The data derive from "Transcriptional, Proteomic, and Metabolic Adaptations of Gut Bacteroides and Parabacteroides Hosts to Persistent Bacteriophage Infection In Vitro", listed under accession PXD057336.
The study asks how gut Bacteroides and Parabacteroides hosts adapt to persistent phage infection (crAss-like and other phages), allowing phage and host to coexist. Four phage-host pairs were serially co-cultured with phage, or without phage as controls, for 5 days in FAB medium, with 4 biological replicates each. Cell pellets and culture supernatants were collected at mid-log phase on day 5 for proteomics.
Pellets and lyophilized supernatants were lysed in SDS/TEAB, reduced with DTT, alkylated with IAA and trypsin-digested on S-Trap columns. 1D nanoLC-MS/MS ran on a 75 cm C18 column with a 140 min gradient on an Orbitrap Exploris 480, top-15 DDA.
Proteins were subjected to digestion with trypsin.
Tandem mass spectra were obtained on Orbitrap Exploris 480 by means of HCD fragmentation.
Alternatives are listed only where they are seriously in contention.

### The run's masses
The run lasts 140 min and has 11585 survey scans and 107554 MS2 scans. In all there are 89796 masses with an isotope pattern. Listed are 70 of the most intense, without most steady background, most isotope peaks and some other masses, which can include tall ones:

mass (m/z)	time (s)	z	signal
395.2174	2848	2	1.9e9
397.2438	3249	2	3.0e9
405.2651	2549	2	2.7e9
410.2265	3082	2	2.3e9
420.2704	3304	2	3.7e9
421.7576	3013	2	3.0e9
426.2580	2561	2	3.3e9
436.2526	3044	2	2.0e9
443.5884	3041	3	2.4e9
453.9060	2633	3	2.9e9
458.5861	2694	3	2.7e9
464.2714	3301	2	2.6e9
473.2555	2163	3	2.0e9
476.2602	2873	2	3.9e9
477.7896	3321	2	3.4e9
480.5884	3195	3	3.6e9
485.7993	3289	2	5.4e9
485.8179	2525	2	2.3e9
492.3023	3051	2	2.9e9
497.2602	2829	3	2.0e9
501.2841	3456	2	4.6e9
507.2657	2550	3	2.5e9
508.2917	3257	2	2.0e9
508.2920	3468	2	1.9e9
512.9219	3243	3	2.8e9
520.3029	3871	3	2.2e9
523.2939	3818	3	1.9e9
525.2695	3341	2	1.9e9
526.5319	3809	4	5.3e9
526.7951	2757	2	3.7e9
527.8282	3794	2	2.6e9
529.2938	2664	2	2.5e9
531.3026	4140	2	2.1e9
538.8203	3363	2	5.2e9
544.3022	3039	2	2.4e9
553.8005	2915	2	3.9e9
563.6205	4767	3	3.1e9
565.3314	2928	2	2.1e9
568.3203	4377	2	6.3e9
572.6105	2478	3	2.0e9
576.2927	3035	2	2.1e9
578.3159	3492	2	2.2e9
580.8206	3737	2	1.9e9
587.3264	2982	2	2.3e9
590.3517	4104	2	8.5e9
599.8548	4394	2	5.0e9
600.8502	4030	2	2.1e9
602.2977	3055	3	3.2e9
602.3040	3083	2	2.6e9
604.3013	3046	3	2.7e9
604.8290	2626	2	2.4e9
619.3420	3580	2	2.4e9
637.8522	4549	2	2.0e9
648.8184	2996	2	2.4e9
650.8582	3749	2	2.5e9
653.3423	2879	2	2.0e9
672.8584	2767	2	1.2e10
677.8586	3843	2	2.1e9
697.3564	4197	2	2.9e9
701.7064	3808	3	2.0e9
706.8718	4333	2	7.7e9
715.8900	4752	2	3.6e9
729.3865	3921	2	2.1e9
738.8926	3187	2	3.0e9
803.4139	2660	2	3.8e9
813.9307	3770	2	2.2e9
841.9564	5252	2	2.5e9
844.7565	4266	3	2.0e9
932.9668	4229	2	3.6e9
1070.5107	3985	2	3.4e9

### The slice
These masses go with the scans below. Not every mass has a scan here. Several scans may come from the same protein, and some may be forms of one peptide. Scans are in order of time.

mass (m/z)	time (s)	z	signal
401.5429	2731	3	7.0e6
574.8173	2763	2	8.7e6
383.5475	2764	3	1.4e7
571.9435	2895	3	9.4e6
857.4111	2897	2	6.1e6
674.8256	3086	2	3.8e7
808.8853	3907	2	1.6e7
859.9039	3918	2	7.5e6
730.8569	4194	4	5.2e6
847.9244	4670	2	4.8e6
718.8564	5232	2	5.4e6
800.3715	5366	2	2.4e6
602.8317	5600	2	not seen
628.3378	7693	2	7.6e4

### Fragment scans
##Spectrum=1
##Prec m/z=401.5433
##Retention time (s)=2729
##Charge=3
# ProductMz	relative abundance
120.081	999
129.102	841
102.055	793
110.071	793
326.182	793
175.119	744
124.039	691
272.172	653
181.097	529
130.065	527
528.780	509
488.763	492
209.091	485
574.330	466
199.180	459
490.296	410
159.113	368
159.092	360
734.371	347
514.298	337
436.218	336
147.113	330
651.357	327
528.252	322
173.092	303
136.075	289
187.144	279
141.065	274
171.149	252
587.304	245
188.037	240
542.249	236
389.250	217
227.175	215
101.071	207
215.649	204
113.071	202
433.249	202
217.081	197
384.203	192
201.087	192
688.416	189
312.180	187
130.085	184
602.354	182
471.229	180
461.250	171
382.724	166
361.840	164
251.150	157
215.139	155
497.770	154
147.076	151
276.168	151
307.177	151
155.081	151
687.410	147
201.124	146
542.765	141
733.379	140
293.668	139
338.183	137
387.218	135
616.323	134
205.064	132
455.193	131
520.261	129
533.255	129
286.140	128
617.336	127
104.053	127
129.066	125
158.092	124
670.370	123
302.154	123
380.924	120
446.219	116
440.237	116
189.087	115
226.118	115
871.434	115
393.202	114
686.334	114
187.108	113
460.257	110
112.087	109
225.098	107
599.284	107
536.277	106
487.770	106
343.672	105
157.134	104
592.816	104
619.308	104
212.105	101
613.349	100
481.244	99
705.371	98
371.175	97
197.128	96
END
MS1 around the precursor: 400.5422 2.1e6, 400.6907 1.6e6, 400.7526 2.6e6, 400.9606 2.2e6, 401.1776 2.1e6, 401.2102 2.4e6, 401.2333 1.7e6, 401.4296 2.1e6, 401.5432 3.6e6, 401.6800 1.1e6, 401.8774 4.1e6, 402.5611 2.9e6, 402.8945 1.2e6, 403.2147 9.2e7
Ion assignments: 175.119 [y1 +R], 272.172 [y2 +P], 514.298 [y4 +IE], 651.357 [y5 +H], 326.182 [y5 2+], 382.724 [y6 2+ +I], 433.249 [y7 2+ +T], 497.770 [y8 2+ +E], 209.091 [b2 +[-17.0265]-QP], 158.092 [y1-NH3], 488.763 [y8-H2O 2+], 181.097 [a2], 101.071 [Q immonium], 102.055 [E immonium], 110.071 [H immonium], 112.087 [R-NH3 immonium]
Top hit: [-17.0265]-QPETIHIEPR
P(correct): 99%
From: a variant or close relative of Uridine kinase (DW712_02455, A0A139LRV8, Bacteroides intestinalis)
Likely interfering peptide: GM[+15.9949]AENPDHFFQHR [z=4] - 205.064 [b2], 312.180 [y2], 440.237 [y3], 587.304 [y4], 734.371 [y5], 871.434 [y6]

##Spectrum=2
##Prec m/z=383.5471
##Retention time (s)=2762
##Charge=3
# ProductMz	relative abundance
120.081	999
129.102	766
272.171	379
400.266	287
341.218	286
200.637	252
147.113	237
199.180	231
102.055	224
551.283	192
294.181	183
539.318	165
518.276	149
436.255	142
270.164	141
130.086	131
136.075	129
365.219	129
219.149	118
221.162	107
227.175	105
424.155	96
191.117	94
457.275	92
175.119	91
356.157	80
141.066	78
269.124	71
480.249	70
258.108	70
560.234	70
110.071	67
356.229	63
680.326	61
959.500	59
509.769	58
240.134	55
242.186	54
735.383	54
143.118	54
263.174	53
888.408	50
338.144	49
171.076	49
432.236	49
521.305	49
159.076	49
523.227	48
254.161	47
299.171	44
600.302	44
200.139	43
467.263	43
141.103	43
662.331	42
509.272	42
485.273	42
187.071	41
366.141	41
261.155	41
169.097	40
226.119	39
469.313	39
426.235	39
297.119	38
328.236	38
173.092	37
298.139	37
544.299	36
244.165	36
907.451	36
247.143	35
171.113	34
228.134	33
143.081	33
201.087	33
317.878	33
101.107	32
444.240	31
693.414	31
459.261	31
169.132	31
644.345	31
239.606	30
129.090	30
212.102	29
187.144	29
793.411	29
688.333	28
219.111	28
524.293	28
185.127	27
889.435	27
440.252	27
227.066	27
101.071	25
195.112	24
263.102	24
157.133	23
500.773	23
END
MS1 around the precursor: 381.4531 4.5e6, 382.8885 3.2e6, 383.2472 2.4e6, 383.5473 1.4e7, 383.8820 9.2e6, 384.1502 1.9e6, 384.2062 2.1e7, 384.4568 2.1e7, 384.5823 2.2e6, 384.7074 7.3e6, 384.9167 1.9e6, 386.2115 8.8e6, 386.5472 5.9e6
Ion assignments: 147.113 [y1 +K], 294.181 [y2 +F], 365.219 [y3 +A], 436.255 [y4 +A], 551.283 [y5 +D], 680.326 [y6 +E], 793.411 [y7 +I], 907.451 [y8 +N], 518.276 [y9 2+ +K], 242.186 [b2 +IK], 356.229 [b3 +N], 469.313 [b4 +I], 129.102 [y1-H2O], 130.086 [y1-NH3], 889.435 [y8-H2O], 509.272 [y9-H2O 2+], 509.769 [y9-NH3 2+], 328.236 [a3], 258.108 [internal DAA], 485.273 [internal KNIE], 101.107 [K immonium], 102.055 [E immonium], 120.081 [F immonium]
Top hit: IKNIEDAAFK
P(correct): 99%
From: Leucine-rich repeat domain-containing protein (DW712_00975, A0A412XV30, Bacteroides intestinalis)

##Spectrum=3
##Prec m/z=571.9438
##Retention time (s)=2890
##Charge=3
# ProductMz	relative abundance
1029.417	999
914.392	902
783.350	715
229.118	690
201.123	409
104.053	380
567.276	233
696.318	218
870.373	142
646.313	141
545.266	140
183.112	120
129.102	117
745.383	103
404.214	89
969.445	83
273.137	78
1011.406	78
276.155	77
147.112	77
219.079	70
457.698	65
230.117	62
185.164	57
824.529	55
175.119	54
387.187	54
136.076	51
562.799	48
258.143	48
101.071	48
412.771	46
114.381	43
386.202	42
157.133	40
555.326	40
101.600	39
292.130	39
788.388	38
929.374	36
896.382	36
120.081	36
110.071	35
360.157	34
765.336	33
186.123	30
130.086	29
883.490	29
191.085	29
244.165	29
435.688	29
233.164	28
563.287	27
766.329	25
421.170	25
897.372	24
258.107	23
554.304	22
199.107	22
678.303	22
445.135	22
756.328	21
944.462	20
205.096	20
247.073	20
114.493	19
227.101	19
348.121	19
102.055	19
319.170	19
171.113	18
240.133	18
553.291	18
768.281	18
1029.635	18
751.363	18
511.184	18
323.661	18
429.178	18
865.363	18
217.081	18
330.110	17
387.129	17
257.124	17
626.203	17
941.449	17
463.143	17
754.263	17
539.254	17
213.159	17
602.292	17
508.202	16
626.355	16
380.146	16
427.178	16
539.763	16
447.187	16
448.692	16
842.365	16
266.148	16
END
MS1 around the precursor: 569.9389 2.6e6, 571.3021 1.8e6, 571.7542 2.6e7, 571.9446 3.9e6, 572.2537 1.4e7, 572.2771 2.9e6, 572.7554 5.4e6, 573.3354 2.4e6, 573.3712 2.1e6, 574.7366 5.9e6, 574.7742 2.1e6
Ion assignments: 175.119 [y1 +R], 319.170 [y3 +GS], 545.266 [y5 +PE], 273.137 [y5 2+], 646.313 [y6 +T], 323.661 [y6 2+], 745.383 [y7 +V], 756.328 [b7], 870.373 [b8 +N], 435.688 [b8 2+], 969.445 [b9 +V], 427.178 [b8-NH3 2+], 233.164 [a2], 941.449 [a9], 102.055 [E immonium], 110.071 [H immonium], 120.081 [F immonium]
Top hit: IFHGDADNVVTPEGSR
P(correct): 90%
From: Phospholipase (DWW10_12410, A0A412Y7X0, Bacteroides intestinalis)
Likely interfering peptide: IDMSEYQEK [z=2] - 147.112 [y1], 229.118 [b2], 276.155 [y2], 360.157 [b3], 404.214 [y3], 447.187 [b4], 567.276 [y4], 696.318 [y5], 783.350 [y6], 914.392 [y7], 1029.417 [y8]

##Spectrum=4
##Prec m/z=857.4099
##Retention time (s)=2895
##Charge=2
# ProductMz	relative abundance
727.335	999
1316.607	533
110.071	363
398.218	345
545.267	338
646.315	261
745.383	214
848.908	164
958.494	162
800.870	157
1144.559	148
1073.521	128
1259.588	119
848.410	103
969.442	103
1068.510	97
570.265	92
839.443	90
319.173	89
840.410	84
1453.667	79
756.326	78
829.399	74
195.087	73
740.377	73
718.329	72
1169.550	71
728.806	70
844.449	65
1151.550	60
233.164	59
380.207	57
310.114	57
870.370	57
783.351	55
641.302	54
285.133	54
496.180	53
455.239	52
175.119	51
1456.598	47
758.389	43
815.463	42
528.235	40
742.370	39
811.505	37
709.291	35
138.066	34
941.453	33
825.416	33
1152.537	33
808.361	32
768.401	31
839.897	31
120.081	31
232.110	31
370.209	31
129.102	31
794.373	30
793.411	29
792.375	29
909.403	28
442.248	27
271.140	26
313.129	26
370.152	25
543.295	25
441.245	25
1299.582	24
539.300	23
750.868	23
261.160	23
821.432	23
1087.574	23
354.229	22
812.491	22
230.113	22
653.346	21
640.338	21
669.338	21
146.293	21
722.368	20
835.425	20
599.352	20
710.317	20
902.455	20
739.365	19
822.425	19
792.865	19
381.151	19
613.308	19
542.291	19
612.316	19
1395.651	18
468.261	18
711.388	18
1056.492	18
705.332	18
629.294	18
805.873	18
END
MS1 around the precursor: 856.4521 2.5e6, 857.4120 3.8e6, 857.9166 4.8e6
The same neutral mass as scan 3, at another charge and at about the same time. Shared peaks include scan 3's b7, b8, b9, y1, y3, y5, y6 and y7.
Ion assignments: 175.119 [y1 +R], 319.173 [y3 +GS], 545.267 [y5 +PE], 646.315 [y6 +T], 745.383 [y7 +V], 844.449 [y8 +V], 958.494 [y9 +N], 1073.521 [y10 +D], 1144.559 [y11 +A], 1259.588 [y12 +D], 1316.607 [y13 +G], 1453.667 [y14 +H], 727.335 [y14 2+], 800.870 [y15 2+ +F], 261.160 [b2 +IF], 398.218 [b3 +H], 455.239 [b4 +G], 570.265 [b5 +D], 641.302 [b6 +A], 756.326 [b7 +D], 870.370 [b8 +N], 969.442 [b9 +V], 1068.510 [b10 +V], 1169.550 [b11 +T], 1395.651 [b13 +PE], 528.235 [y5-NH3], 629.294 [y6-NH3], 1056.492 [y10-NH3], 1299.582 [y13-NH3], 380.207 [b3-H2O], 1151.550 [b11-H2O], 1152.537 [b11-NH3], 718.329 [b14-NH3 2+], 233.164 [a2], 613.308 [a6], 941.453 [a9], 848.410 [precursor-H2O 2+], 195.087 [internal HG], 285.133 [internal FH], 310.114 [internal HGD], 381.151 [internal HGDA], 110.071 [H immonium], 120.081 [F immonium], 848.908 [precursor-H2O 2+ M+1]
Top hit: IFHGDADNVVTPEGSR
P(correct): 99%
From: Phospholipase (DWW10_12410, A0A412Y7X0, Bacteroides intestinalis)

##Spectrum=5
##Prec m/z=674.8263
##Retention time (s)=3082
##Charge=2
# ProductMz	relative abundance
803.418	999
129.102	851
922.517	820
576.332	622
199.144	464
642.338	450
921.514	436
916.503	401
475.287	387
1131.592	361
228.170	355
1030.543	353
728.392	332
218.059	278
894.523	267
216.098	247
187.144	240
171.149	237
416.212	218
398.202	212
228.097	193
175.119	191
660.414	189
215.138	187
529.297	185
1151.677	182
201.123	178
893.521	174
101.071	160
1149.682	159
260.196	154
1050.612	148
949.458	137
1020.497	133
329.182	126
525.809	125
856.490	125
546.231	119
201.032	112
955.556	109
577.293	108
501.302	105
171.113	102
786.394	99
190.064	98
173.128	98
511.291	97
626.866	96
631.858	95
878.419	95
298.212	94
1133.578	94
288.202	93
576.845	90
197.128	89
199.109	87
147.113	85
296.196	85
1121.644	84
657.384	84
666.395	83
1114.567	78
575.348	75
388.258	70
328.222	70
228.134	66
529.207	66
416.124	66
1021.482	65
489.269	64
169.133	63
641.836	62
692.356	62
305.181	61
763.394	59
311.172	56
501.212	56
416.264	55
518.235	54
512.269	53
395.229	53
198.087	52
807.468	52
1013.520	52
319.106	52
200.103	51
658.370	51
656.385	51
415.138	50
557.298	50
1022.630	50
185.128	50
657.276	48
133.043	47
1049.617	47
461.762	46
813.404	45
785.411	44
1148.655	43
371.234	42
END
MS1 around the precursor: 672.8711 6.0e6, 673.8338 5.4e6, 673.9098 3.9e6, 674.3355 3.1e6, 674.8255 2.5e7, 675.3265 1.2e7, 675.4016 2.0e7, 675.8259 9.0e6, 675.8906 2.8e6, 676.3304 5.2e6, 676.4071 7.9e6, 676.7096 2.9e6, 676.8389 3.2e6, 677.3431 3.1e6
Ion assignments: 175.119 [y1 +R], 288.202 [y2 +L], 416.264 [y3 +Q], 803.418 [y6 +QVC[+57.0215]], 916.503 [y7 +L], 1030.543 [y8 +N], 1131.592 [y9 +T], 218.059 [b2 +GC[+57.0215]], 319.106 [b3 +T], 546.231 [b5 +NL], 786.394 [y6-NH3], 1013.520 [y8-NH3], 1114.567 [y9-NH3], 557.298 [y9-H2O 2+], 415.138 [b4-H2O], 416.124 [b4-NH3], 529.207 [b5-NH3], 190.064 [a2], 518.235 [a5], 311.172 [internal TNL-H2O], 329.182 [internal TNL], 101.071 [Q immonium], 133.043 [C(cam) immonium]
Top hit: GC[+57.0215]TNLQVC[+57.0215]QLR
P(correct): 99%
From: Leucine-rich repeat domain-containing protein (DW712_00975, A0A412XV30, Bacteroides intestinalis)

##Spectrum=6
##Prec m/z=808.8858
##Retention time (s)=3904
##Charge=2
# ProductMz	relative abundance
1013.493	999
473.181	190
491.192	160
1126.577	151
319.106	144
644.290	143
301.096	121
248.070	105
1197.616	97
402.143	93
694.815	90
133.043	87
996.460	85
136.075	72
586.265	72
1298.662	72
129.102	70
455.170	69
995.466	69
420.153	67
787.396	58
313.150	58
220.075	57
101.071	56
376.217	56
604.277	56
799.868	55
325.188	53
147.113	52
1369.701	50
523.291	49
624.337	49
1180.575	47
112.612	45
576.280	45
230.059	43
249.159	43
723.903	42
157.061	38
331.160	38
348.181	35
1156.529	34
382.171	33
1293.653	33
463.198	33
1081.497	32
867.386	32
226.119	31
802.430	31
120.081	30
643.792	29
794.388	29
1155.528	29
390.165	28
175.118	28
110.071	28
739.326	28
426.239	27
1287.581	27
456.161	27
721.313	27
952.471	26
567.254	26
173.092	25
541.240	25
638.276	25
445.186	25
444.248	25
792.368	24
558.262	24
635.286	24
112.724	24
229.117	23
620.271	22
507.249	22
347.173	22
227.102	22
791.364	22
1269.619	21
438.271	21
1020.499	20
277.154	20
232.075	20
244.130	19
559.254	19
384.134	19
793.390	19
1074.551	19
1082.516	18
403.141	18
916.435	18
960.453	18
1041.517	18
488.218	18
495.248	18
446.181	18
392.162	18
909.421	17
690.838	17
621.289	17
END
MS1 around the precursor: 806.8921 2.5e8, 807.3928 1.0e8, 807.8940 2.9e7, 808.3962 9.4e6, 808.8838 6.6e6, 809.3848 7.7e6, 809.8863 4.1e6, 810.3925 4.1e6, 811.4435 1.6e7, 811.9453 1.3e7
Ion assignments: 147.113 [y1 +K], 376.217 [y3 +TQ], 523.291 [y4 +F], 624.337 [y5 +T], 787.396 [y6 +Y], 916.435 [y7 +E], 1013.493 [y8 +P], 507.249 [y8 2+], 1126.577 [y9 +I], 1197.616 [y10 +A], 1298.662 [y11 +T], 1369.701 [y12 +A], 248.070 [b2 +C[+57.0215]S], 319.106 [b3 +A], 420.153 [b4 +T], 491.192 [b5 +A], 604.277 [b6 +I], 129.102 [y1-H2O], 996.460 [y8-NH3], 1180.575 [y10-NH3], 230.059 [b2-H2O], 301.096 [b3-H2O], 402.143 [b4-H2O], 473.181 [b5-H2O], 586.265 [b6-H2O], 133.043 [a1], 220.075 [a2], 392.162 [a4], 463.198 [a5], 576.280 [a6], 173.092 [internal AT], 226.119 [internal ATA-H2O], 227.102 [internal PE], 244.130 [internal ATA], 331.160 [internal SATA], 390.165 [internal PEY], 739.326 [internal PEYTFT], 101.071 [Q immonium], 120.081 [F immonium], 136.075 [Y immonium]
Top hit: C[+57.0215]SATAIPEYTFTQK
P(correct): 99%
From: Leucine-rich repeat domain-containing protein (DW712_00975, A0A412XV30, Bacteroides intestinalis)

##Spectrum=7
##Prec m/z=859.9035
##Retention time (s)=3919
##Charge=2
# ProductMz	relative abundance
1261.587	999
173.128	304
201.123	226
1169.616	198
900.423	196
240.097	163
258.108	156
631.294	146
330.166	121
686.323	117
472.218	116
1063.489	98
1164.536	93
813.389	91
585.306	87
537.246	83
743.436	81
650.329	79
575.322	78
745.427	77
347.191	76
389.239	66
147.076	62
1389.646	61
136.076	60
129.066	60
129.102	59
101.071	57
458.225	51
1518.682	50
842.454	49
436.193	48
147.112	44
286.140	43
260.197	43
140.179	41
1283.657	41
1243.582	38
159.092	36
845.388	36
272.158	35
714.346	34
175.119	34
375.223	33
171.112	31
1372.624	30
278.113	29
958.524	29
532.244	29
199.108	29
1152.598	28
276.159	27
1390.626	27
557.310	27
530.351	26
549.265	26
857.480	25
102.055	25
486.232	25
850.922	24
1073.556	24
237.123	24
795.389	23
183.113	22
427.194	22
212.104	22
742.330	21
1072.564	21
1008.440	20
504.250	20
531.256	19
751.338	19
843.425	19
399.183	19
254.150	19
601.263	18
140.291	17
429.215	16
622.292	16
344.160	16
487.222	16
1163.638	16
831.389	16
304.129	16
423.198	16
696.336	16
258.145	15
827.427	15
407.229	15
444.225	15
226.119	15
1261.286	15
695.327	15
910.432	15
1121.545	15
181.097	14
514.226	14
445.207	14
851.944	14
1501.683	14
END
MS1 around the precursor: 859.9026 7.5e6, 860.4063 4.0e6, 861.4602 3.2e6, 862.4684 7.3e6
Ion assignments: 175.119 [y1 +R], 436.193 [y3 +C[+57.0215]T], 537.246 [y4 +T], 650.329 [y5 +L], 813.389 [y6 +Y], 900.423 [y7 +S], 1063.489 [y8 +Y], 532.244 [y8 2+], 1164.536 [y9 +T], 1261.587 [y10 +P], 631.294 [y10 2+], 1389.646 [y11 +Q], 695.327 [y11 2+], 1518.682 [y12 +E], 201.123 [b2 +SI], 330.166 [b3 +E], 458.225 [b4 +Q], 1243.582 [y10-H2O], 622.292 [y10-H2O 2+], 1372.624 [y11-NH3], 686.323 [y11-H2O 2+], 751.338 [y12-NH3 2+], 183.113 [b2-H2O], 173.128 [a2], 181.097 [internal PT-H2O], 199.108 [internal PT], 226.119 [internal QP], 240.097 [internal EQ-H2O], 258.108 [internal EQ], 101.071 [Q immonium], 102.055 [E immonium], 136.076 [Y immonium]
Top hit: SIEQPTYSYLTC[+57.0215]TR
P(correct): 99%
From: Uridine kinase (DW712_02455, A0A139LRV8, Bacteroides intestinalis)
Likely interfering peptide: IGTYNPNTNPATVDLK [z=2] - 147.112 [y1], 171.112 [b2], 260.197 [y2], 272.158 [b3], 375.223 [y3], 549.265 [b5], 958.524 [y9], 1072.564 [y10], 1169.616 [y11], 1283.657 [y12]

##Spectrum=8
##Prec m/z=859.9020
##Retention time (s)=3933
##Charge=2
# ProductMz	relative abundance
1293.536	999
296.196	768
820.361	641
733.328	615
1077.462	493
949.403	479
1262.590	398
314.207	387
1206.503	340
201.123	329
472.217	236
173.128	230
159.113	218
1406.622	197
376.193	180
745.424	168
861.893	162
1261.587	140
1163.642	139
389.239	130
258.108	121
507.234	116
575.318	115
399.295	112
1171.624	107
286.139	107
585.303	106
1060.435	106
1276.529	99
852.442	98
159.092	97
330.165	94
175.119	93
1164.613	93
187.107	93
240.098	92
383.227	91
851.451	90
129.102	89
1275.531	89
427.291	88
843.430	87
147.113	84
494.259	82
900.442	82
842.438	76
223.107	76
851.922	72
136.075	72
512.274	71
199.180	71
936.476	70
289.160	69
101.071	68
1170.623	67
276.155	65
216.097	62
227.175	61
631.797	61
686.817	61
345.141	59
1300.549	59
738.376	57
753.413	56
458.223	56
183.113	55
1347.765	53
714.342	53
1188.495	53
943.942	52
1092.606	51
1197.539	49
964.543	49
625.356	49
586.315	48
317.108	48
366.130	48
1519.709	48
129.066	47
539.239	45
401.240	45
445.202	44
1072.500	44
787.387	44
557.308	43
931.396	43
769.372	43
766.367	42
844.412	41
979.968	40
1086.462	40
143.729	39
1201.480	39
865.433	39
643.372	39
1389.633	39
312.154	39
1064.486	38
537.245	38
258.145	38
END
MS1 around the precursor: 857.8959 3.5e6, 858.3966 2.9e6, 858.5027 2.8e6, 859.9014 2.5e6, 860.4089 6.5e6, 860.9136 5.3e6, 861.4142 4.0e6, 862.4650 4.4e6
Same precursor as scan 7 and at about the same time. The peaks in common include scan 7's b2, b3, b4, y1, y4, y10 and y11.
Ion assignments: 175.119 [y1 +R], 537.245 [y4 +TC[+57.0215]T], 1261.587 [y10], 1389.633 [y11 +Q], 201.123 [b2 +SI], 330.165 [b3 +E], 458.223 [b4 +Q], 686.817 [y11-NH3 2+], 183.113 [b2-H2O], 312.154 [b3-H2O], 173.128 [a2], 101.071 [Q immonium], 136.075 [Y immonium]
Top hit: SIEQPTYSYLTC[+57.0215]TR
P(correct): 90%
From: Uridine kinase (DW712_02455, A0A139LRV8, Bacteroides intestinalis)

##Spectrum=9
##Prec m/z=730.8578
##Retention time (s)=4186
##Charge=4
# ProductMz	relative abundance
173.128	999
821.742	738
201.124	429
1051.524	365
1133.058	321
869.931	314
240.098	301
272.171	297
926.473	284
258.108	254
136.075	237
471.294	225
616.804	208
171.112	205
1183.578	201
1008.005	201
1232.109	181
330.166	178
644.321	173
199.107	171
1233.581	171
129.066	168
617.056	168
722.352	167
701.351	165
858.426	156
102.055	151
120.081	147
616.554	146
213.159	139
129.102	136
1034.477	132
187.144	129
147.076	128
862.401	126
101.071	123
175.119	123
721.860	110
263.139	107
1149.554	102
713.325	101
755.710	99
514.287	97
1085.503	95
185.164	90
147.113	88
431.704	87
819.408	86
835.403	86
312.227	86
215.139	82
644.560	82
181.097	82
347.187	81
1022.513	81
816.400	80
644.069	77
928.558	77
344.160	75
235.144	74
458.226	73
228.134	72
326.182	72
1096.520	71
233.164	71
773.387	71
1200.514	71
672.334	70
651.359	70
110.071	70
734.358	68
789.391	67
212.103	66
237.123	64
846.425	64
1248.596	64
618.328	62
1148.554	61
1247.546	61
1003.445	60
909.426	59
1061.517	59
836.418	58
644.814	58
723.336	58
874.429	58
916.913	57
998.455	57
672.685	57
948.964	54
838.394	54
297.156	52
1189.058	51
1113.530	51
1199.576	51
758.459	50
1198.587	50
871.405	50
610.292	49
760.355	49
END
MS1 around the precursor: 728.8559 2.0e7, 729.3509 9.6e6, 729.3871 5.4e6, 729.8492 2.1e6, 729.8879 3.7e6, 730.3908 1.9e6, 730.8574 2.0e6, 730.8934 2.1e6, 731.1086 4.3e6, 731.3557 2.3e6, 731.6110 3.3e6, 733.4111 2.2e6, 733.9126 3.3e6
Relative to scan 7, this peptide measures about 1201.61 Da heavier. Recurring here: scan 7's b2, b3, b4 and y1. Shifted by that mass, divided by the ion's charge: that scan's y8 2+ to 1133.058 (y18 2+ here), y10 2+ to 1232.109 (y20 2+ here).
Ion assignments: 175.119 [y1 +R], 272.171 [y2 +P], 651.359 [y5 +HIE], 326.182 [y5 2+], 819.408 [y13 2+], 869.931 [y14 2+ +T], 926.473 [y15 2+ +L], 1008.005 [y16 2+ +Y], 672.334 [y16 3+], 1051.524 [y17 2+ +S], 701.351 [y17 3+], 1133.058 [y18 2+ +Y], 755.710 [y18 3+], 1183.578 [y19 2+ +T], 789.391 [y19 3+], 1232.109 [y20 2+ +P], 821.742 [y20 3+], 201.124 [b2 +SI], 330.166 [b3 +E], 458.226 [b4 +Q], 173.128 [a2], 171.112 [internal PT-CO], 181.097 [internal PT-H2O], 187.144 [internal LT-CO], 199.107 [internal PT], 215.139 [internal LT], 240.098 [internal EQ-H2O], 258.108 [internal EQ], 101.071 [Q immonium], 102.055 [E immonium], 110.071 [H immonium], 136.075 [Y immonium]
Top hit: SIEQPTYSYLTC[+57.0215]TREPETIHIEPR
P(correct): 99%
From: Uridine kinase (DW712_02455, A0A139LRV8, Bacteroides intestinalis)

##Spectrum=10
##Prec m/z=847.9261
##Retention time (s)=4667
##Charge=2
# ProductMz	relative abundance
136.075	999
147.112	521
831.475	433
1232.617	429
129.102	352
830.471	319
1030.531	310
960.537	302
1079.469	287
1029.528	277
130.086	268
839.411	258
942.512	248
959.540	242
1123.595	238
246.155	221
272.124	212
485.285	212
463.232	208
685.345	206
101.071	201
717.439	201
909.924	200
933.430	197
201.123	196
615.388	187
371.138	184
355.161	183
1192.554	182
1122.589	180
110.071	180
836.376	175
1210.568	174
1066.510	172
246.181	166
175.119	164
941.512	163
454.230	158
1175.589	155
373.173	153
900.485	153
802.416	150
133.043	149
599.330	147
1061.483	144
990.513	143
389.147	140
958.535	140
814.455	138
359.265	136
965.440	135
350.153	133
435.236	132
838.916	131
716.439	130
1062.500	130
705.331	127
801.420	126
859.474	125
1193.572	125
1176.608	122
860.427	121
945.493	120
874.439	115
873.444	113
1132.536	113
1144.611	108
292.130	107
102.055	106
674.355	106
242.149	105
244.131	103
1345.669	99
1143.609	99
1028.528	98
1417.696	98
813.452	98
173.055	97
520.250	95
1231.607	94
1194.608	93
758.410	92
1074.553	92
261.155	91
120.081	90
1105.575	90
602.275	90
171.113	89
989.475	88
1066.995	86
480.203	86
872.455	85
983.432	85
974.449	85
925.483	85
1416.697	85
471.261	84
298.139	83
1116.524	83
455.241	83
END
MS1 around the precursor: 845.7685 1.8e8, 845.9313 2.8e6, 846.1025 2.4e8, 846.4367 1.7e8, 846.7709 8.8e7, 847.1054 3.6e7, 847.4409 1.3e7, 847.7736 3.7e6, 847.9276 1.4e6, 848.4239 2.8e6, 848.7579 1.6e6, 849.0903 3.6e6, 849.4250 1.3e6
Ion assignments: 175.119 [y1 +R], 485.285 [y4 +PVN], 599.330 [y5 +N], 859.474 [y7 +FL], 990.513 [y8 +M], 1175.589 [y10 +GQ], 1232.617 [y11 +G], 685.345 [y12 2+ +H], 463.232 [b4], 520.250 [b5 +G], 705.331 [b7 +GQ], 836.376 [b8 +M], 983.432 [b9 +F], 1210.568 [b11 +LN], 965.440 [b9-H2O], 1192.554 [b11-H2O], 435.236 [a4], 838.916 [precursor-H2O 2+], 839.411 [precursor-NH3 2+], 101.071 [Q immonium], 110.071 [H immonium], 120.081 [F immonium]
Top hit: [-17.0265]-QLTHGGQMFLNPVNR
P(correct): 99%
From: Phospholipase (DWW10_12410, A0A412Y7X0, Bacteroides intestinalis)

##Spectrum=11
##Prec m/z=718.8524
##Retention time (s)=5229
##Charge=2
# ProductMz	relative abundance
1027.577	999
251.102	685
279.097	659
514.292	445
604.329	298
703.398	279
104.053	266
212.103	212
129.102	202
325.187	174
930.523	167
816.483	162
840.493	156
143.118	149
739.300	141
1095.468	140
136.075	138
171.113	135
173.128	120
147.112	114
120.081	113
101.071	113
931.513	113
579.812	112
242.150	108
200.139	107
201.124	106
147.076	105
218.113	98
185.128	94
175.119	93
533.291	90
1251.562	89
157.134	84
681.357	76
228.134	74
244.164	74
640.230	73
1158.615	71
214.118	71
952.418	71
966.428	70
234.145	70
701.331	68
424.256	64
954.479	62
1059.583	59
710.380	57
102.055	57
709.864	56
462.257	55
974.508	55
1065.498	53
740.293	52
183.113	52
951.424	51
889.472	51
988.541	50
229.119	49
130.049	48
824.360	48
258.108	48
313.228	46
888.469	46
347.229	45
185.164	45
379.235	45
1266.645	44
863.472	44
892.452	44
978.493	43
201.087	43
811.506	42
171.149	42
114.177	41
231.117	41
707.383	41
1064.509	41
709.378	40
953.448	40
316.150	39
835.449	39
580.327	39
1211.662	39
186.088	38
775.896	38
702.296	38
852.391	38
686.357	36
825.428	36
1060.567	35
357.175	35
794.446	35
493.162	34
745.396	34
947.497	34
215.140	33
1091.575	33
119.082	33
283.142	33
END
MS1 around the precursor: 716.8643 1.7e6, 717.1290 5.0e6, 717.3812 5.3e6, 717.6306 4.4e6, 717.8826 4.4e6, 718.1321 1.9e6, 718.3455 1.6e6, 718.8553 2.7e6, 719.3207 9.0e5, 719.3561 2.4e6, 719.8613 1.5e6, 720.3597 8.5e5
Ion assignments: 147.112 [y1 +K], 234.145 [y2 +S], 347.229 [y3 +L], 462.257 [y4 +D], 533.291 [y5 +A], 604.329 [y6 +A], 703.398 [y7 +V], 816.483 [y8 +L], 930.523 [y9 +N], 1027.577 [y10 +P], 514.292 [y10 2+], 1158.615 [y11 +M], 579.812 [y11 2+], 279.097 [b2 +DY], 129.102 [y1-H2O], 251.102 [a2], 143.118 [internal VA-CO], 171.113 [internal VA], 173.128 [internal LS-CO], 183.113 [internal LS-H2O], 200.139 [internal NL-CO], 201.124 [internal LS], 212.103 [internal PN], 228.134 [internal NL], 229.119 [internal DL], 242.150 [internal VAA], 258.108 [internal AAD], 316.150 [internal DLS], 325.187 [internal PNL], 357.175 [internal VAAD], 424.256 [internal PNLV], 104.053 [M immonium], 136.075 [Y immonium]
Top hit: DYMPNLVAADLSK
P(correct): 90%
From: Leucine-rich repeat domain-containing protein (DW712_00975, A0A412XV30, Bacteroides intestinalis)

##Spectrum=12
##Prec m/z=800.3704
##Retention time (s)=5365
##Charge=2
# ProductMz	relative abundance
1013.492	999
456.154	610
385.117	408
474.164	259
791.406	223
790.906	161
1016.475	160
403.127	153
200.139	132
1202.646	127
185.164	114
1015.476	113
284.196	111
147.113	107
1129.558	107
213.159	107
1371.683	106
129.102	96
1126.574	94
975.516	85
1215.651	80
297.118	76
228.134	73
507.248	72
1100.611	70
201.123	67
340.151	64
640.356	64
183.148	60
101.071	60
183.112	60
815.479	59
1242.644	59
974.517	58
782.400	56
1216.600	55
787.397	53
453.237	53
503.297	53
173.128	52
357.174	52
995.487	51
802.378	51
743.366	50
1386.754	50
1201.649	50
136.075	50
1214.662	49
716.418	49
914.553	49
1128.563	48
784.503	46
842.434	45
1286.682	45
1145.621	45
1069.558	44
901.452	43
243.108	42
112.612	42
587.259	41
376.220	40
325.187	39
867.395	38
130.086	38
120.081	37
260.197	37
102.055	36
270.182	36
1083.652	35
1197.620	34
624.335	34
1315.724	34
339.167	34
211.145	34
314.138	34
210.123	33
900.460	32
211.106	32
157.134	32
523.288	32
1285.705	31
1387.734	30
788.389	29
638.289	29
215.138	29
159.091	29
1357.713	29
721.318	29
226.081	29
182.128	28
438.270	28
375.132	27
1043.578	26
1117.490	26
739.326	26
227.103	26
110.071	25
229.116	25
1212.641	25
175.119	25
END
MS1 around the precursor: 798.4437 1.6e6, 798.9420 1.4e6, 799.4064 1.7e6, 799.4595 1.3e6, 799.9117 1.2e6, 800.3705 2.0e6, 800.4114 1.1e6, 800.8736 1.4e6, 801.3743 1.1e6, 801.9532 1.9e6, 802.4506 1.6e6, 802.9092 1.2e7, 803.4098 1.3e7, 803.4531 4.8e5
Compared with scan 6, this peptide measures about 17.03 Da lighter. Shared peaks include that scan's y3, y4, y5, y6, y8, y8 2+, y9 and y10. Moved by the same mass: that scan's b4 to 403.127, b5 to 474.164.
Ion assignments: 147.113 [y1 +K], 376.220 [y3 +TQ], 523.288 [y4 +F], 624.335 [y5 +T], 787.397 [y6 +Y], 1013.492 [y8 +PE], 507.248 [y8 2+], 1126.574 [y9 +I], 1197.620 [y10 +A], 403.127 [b4], 474.164 [b5 +A], 129.102 [y1-H2O], 130.086 [y1-NH3], 995.487 [y8-H2O], 385.117 [b4-H2O], 456.154 [b5-H2O], 375.132 [a4], 183.148 [internal IP-CO], 211.145 [internal IP], 227.103 [internal PE], 739.326 [internal PEYTFT], 101.071 [Q immonium], 102.055 [E immonium], 120.081 [F immonium], 136.075 [Y immonium]
Top hit: C[+39.9949]SATAIPEYTFTQK
P(correct): 70%
Other contenders: something unlisted [30%]
From: Leucine-rich repeat domain-containing protein (DW712_00975, A0A412XV30, Bacteroides intestinalis), if the peptide is right

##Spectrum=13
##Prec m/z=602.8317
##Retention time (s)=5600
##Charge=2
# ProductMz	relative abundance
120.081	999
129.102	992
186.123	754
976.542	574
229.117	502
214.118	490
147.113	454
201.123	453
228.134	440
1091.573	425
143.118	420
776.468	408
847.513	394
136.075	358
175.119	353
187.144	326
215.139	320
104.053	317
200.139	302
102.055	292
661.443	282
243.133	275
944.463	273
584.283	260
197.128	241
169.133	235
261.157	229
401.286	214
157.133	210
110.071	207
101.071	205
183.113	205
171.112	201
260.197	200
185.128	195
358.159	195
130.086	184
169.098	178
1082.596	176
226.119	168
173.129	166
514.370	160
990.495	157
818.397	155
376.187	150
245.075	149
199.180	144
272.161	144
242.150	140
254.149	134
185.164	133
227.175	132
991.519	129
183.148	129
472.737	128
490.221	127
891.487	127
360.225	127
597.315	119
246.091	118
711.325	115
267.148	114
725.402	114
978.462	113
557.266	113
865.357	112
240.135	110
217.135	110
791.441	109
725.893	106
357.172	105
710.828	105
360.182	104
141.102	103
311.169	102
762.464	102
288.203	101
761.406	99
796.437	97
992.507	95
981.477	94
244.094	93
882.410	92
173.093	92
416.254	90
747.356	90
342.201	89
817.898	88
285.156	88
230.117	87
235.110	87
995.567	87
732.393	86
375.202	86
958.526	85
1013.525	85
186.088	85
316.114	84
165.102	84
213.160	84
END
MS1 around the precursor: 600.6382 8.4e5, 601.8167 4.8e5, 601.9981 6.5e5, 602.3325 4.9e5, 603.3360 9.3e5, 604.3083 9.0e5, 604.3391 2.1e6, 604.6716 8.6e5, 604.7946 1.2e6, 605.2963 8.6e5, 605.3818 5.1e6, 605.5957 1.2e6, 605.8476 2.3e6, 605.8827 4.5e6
Ion assignments: 175.119 [y1 +R], 288.203 [y2 +I], 401.286 [y3 +L], 514.370 [y4 +I], 661.443 [y5 +F], 776.468 [y6 +D], 847.513 [y7 +A], 976.542 [y8 +E], 1091.573 [y9 +D], 229.117 [b2 +LD], 358.159 [b3 +E], 958.526 [y8-H2O], 201.123 [a2], 316.114 [internal DEA], 376.187 [internal DFI], 102.055 [E immonium], 120.081 [F immonium]
Top hit: LDEADFILIR
P(correct): 99%
From: Leucine-rich repeat domain-containing protein (DW712_00975, A0A412XV30, Bacteroides intestinalis)

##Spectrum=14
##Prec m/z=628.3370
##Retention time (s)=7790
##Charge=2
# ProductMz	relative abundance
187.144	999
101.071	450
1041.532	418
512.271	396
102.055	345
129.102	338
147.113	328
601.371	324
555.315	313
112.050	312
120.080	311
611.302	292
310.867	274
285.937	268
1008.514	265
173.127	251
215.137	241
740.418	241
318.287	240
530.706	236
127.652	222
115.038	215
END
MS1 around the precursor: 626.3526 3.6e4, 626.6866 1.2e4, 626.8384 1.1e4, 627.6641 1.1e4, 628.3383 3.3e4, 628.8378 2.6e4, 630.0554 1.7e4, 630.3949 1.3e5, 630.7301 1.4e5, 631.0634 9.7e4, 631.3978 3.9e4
Ion assignments: no ion series assigned
Top hit: unknown

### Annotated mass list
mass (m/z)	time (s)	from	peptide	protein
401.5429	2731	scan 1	[-17.0265]-QPETIHIEPR	a variant or close relative of Uridine kinase (A0A139LRV8)
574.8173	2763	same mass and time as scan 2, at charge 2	IKNIEDAAFK	Leucine-rich repeat domain-containing protein (A0A412XV30)
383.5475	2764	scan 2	IKNIEDAAFK	Leucine-rich repeat domain-containing protein (A0A412XV30)
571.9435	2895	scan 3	IFHGDADNVVTPEGSR	Phospholipase (A0A412Y7X0)
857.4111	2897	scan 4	IFHGDADNVVTPEGSR	Phospholipase (A0A412Y7X0)
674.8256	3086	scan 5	GC[+57.0215]TNLQVC[+57.0215]QLR	Leucine-rich repeat domain-containing protein (A0A412XV30)
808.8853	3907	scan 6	C[+57.0215]SATAIPEYTFTQK	Leucine-rich repeat domain-containing protein (A0A412XV30)
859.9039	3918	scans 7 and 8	SIEQPTYSYLTC[+57.0215]TR	Uridine kinase (A0A139LRV8)
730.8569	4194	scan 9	SIEQPTYSYLTC[+57.0215]TREPETIHIEPR	Uridine kinase (A0A139LRV8)
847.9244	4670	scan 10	[-17.0265]-QLTHGGQMFLNPVNR	Phospholipase (A0A412Y7X0)
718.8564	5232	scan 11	DYMPNLVAADLSK	Leucine-rich repeat domain-containing protein (A0A412XV30)
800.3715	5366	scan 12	C[+39.9949]SATAIPEYTFTQK (uncertain)	Leucine-rich repeat domain-containing protein (A0A412XV30), if the peptide is right
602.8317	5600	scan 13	LDEADFILIR	Leucine-rich repeat domain-containing protein (A0A412XV30)
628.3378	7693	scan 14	not assigned	-

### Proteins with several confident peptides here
- Scans 1, 7, 8 and 9: 3 peptides of Uridine kinase (DW712_02455, A0A139LRV8, Bacteroides intestinalis) or of its close relatives.
- Scans 2, 5, 6, 11 and 13: 5 peptides of Leucine-rich repeat domain-containing protein (DW712_00975, A0A412XV30, Bacteroides intestinalis). These scans cover residues 138-158 and 239-275 of its 354 residues. Scan 12 may belong here too.
- Scans 3, 4 and 10: 2 peptides of Phospholipase (DWW10_12410, A0A412Y7X0, Bacteroides intestinalis). These scans cover residues 71-85 and 196-211 of its 255 residues.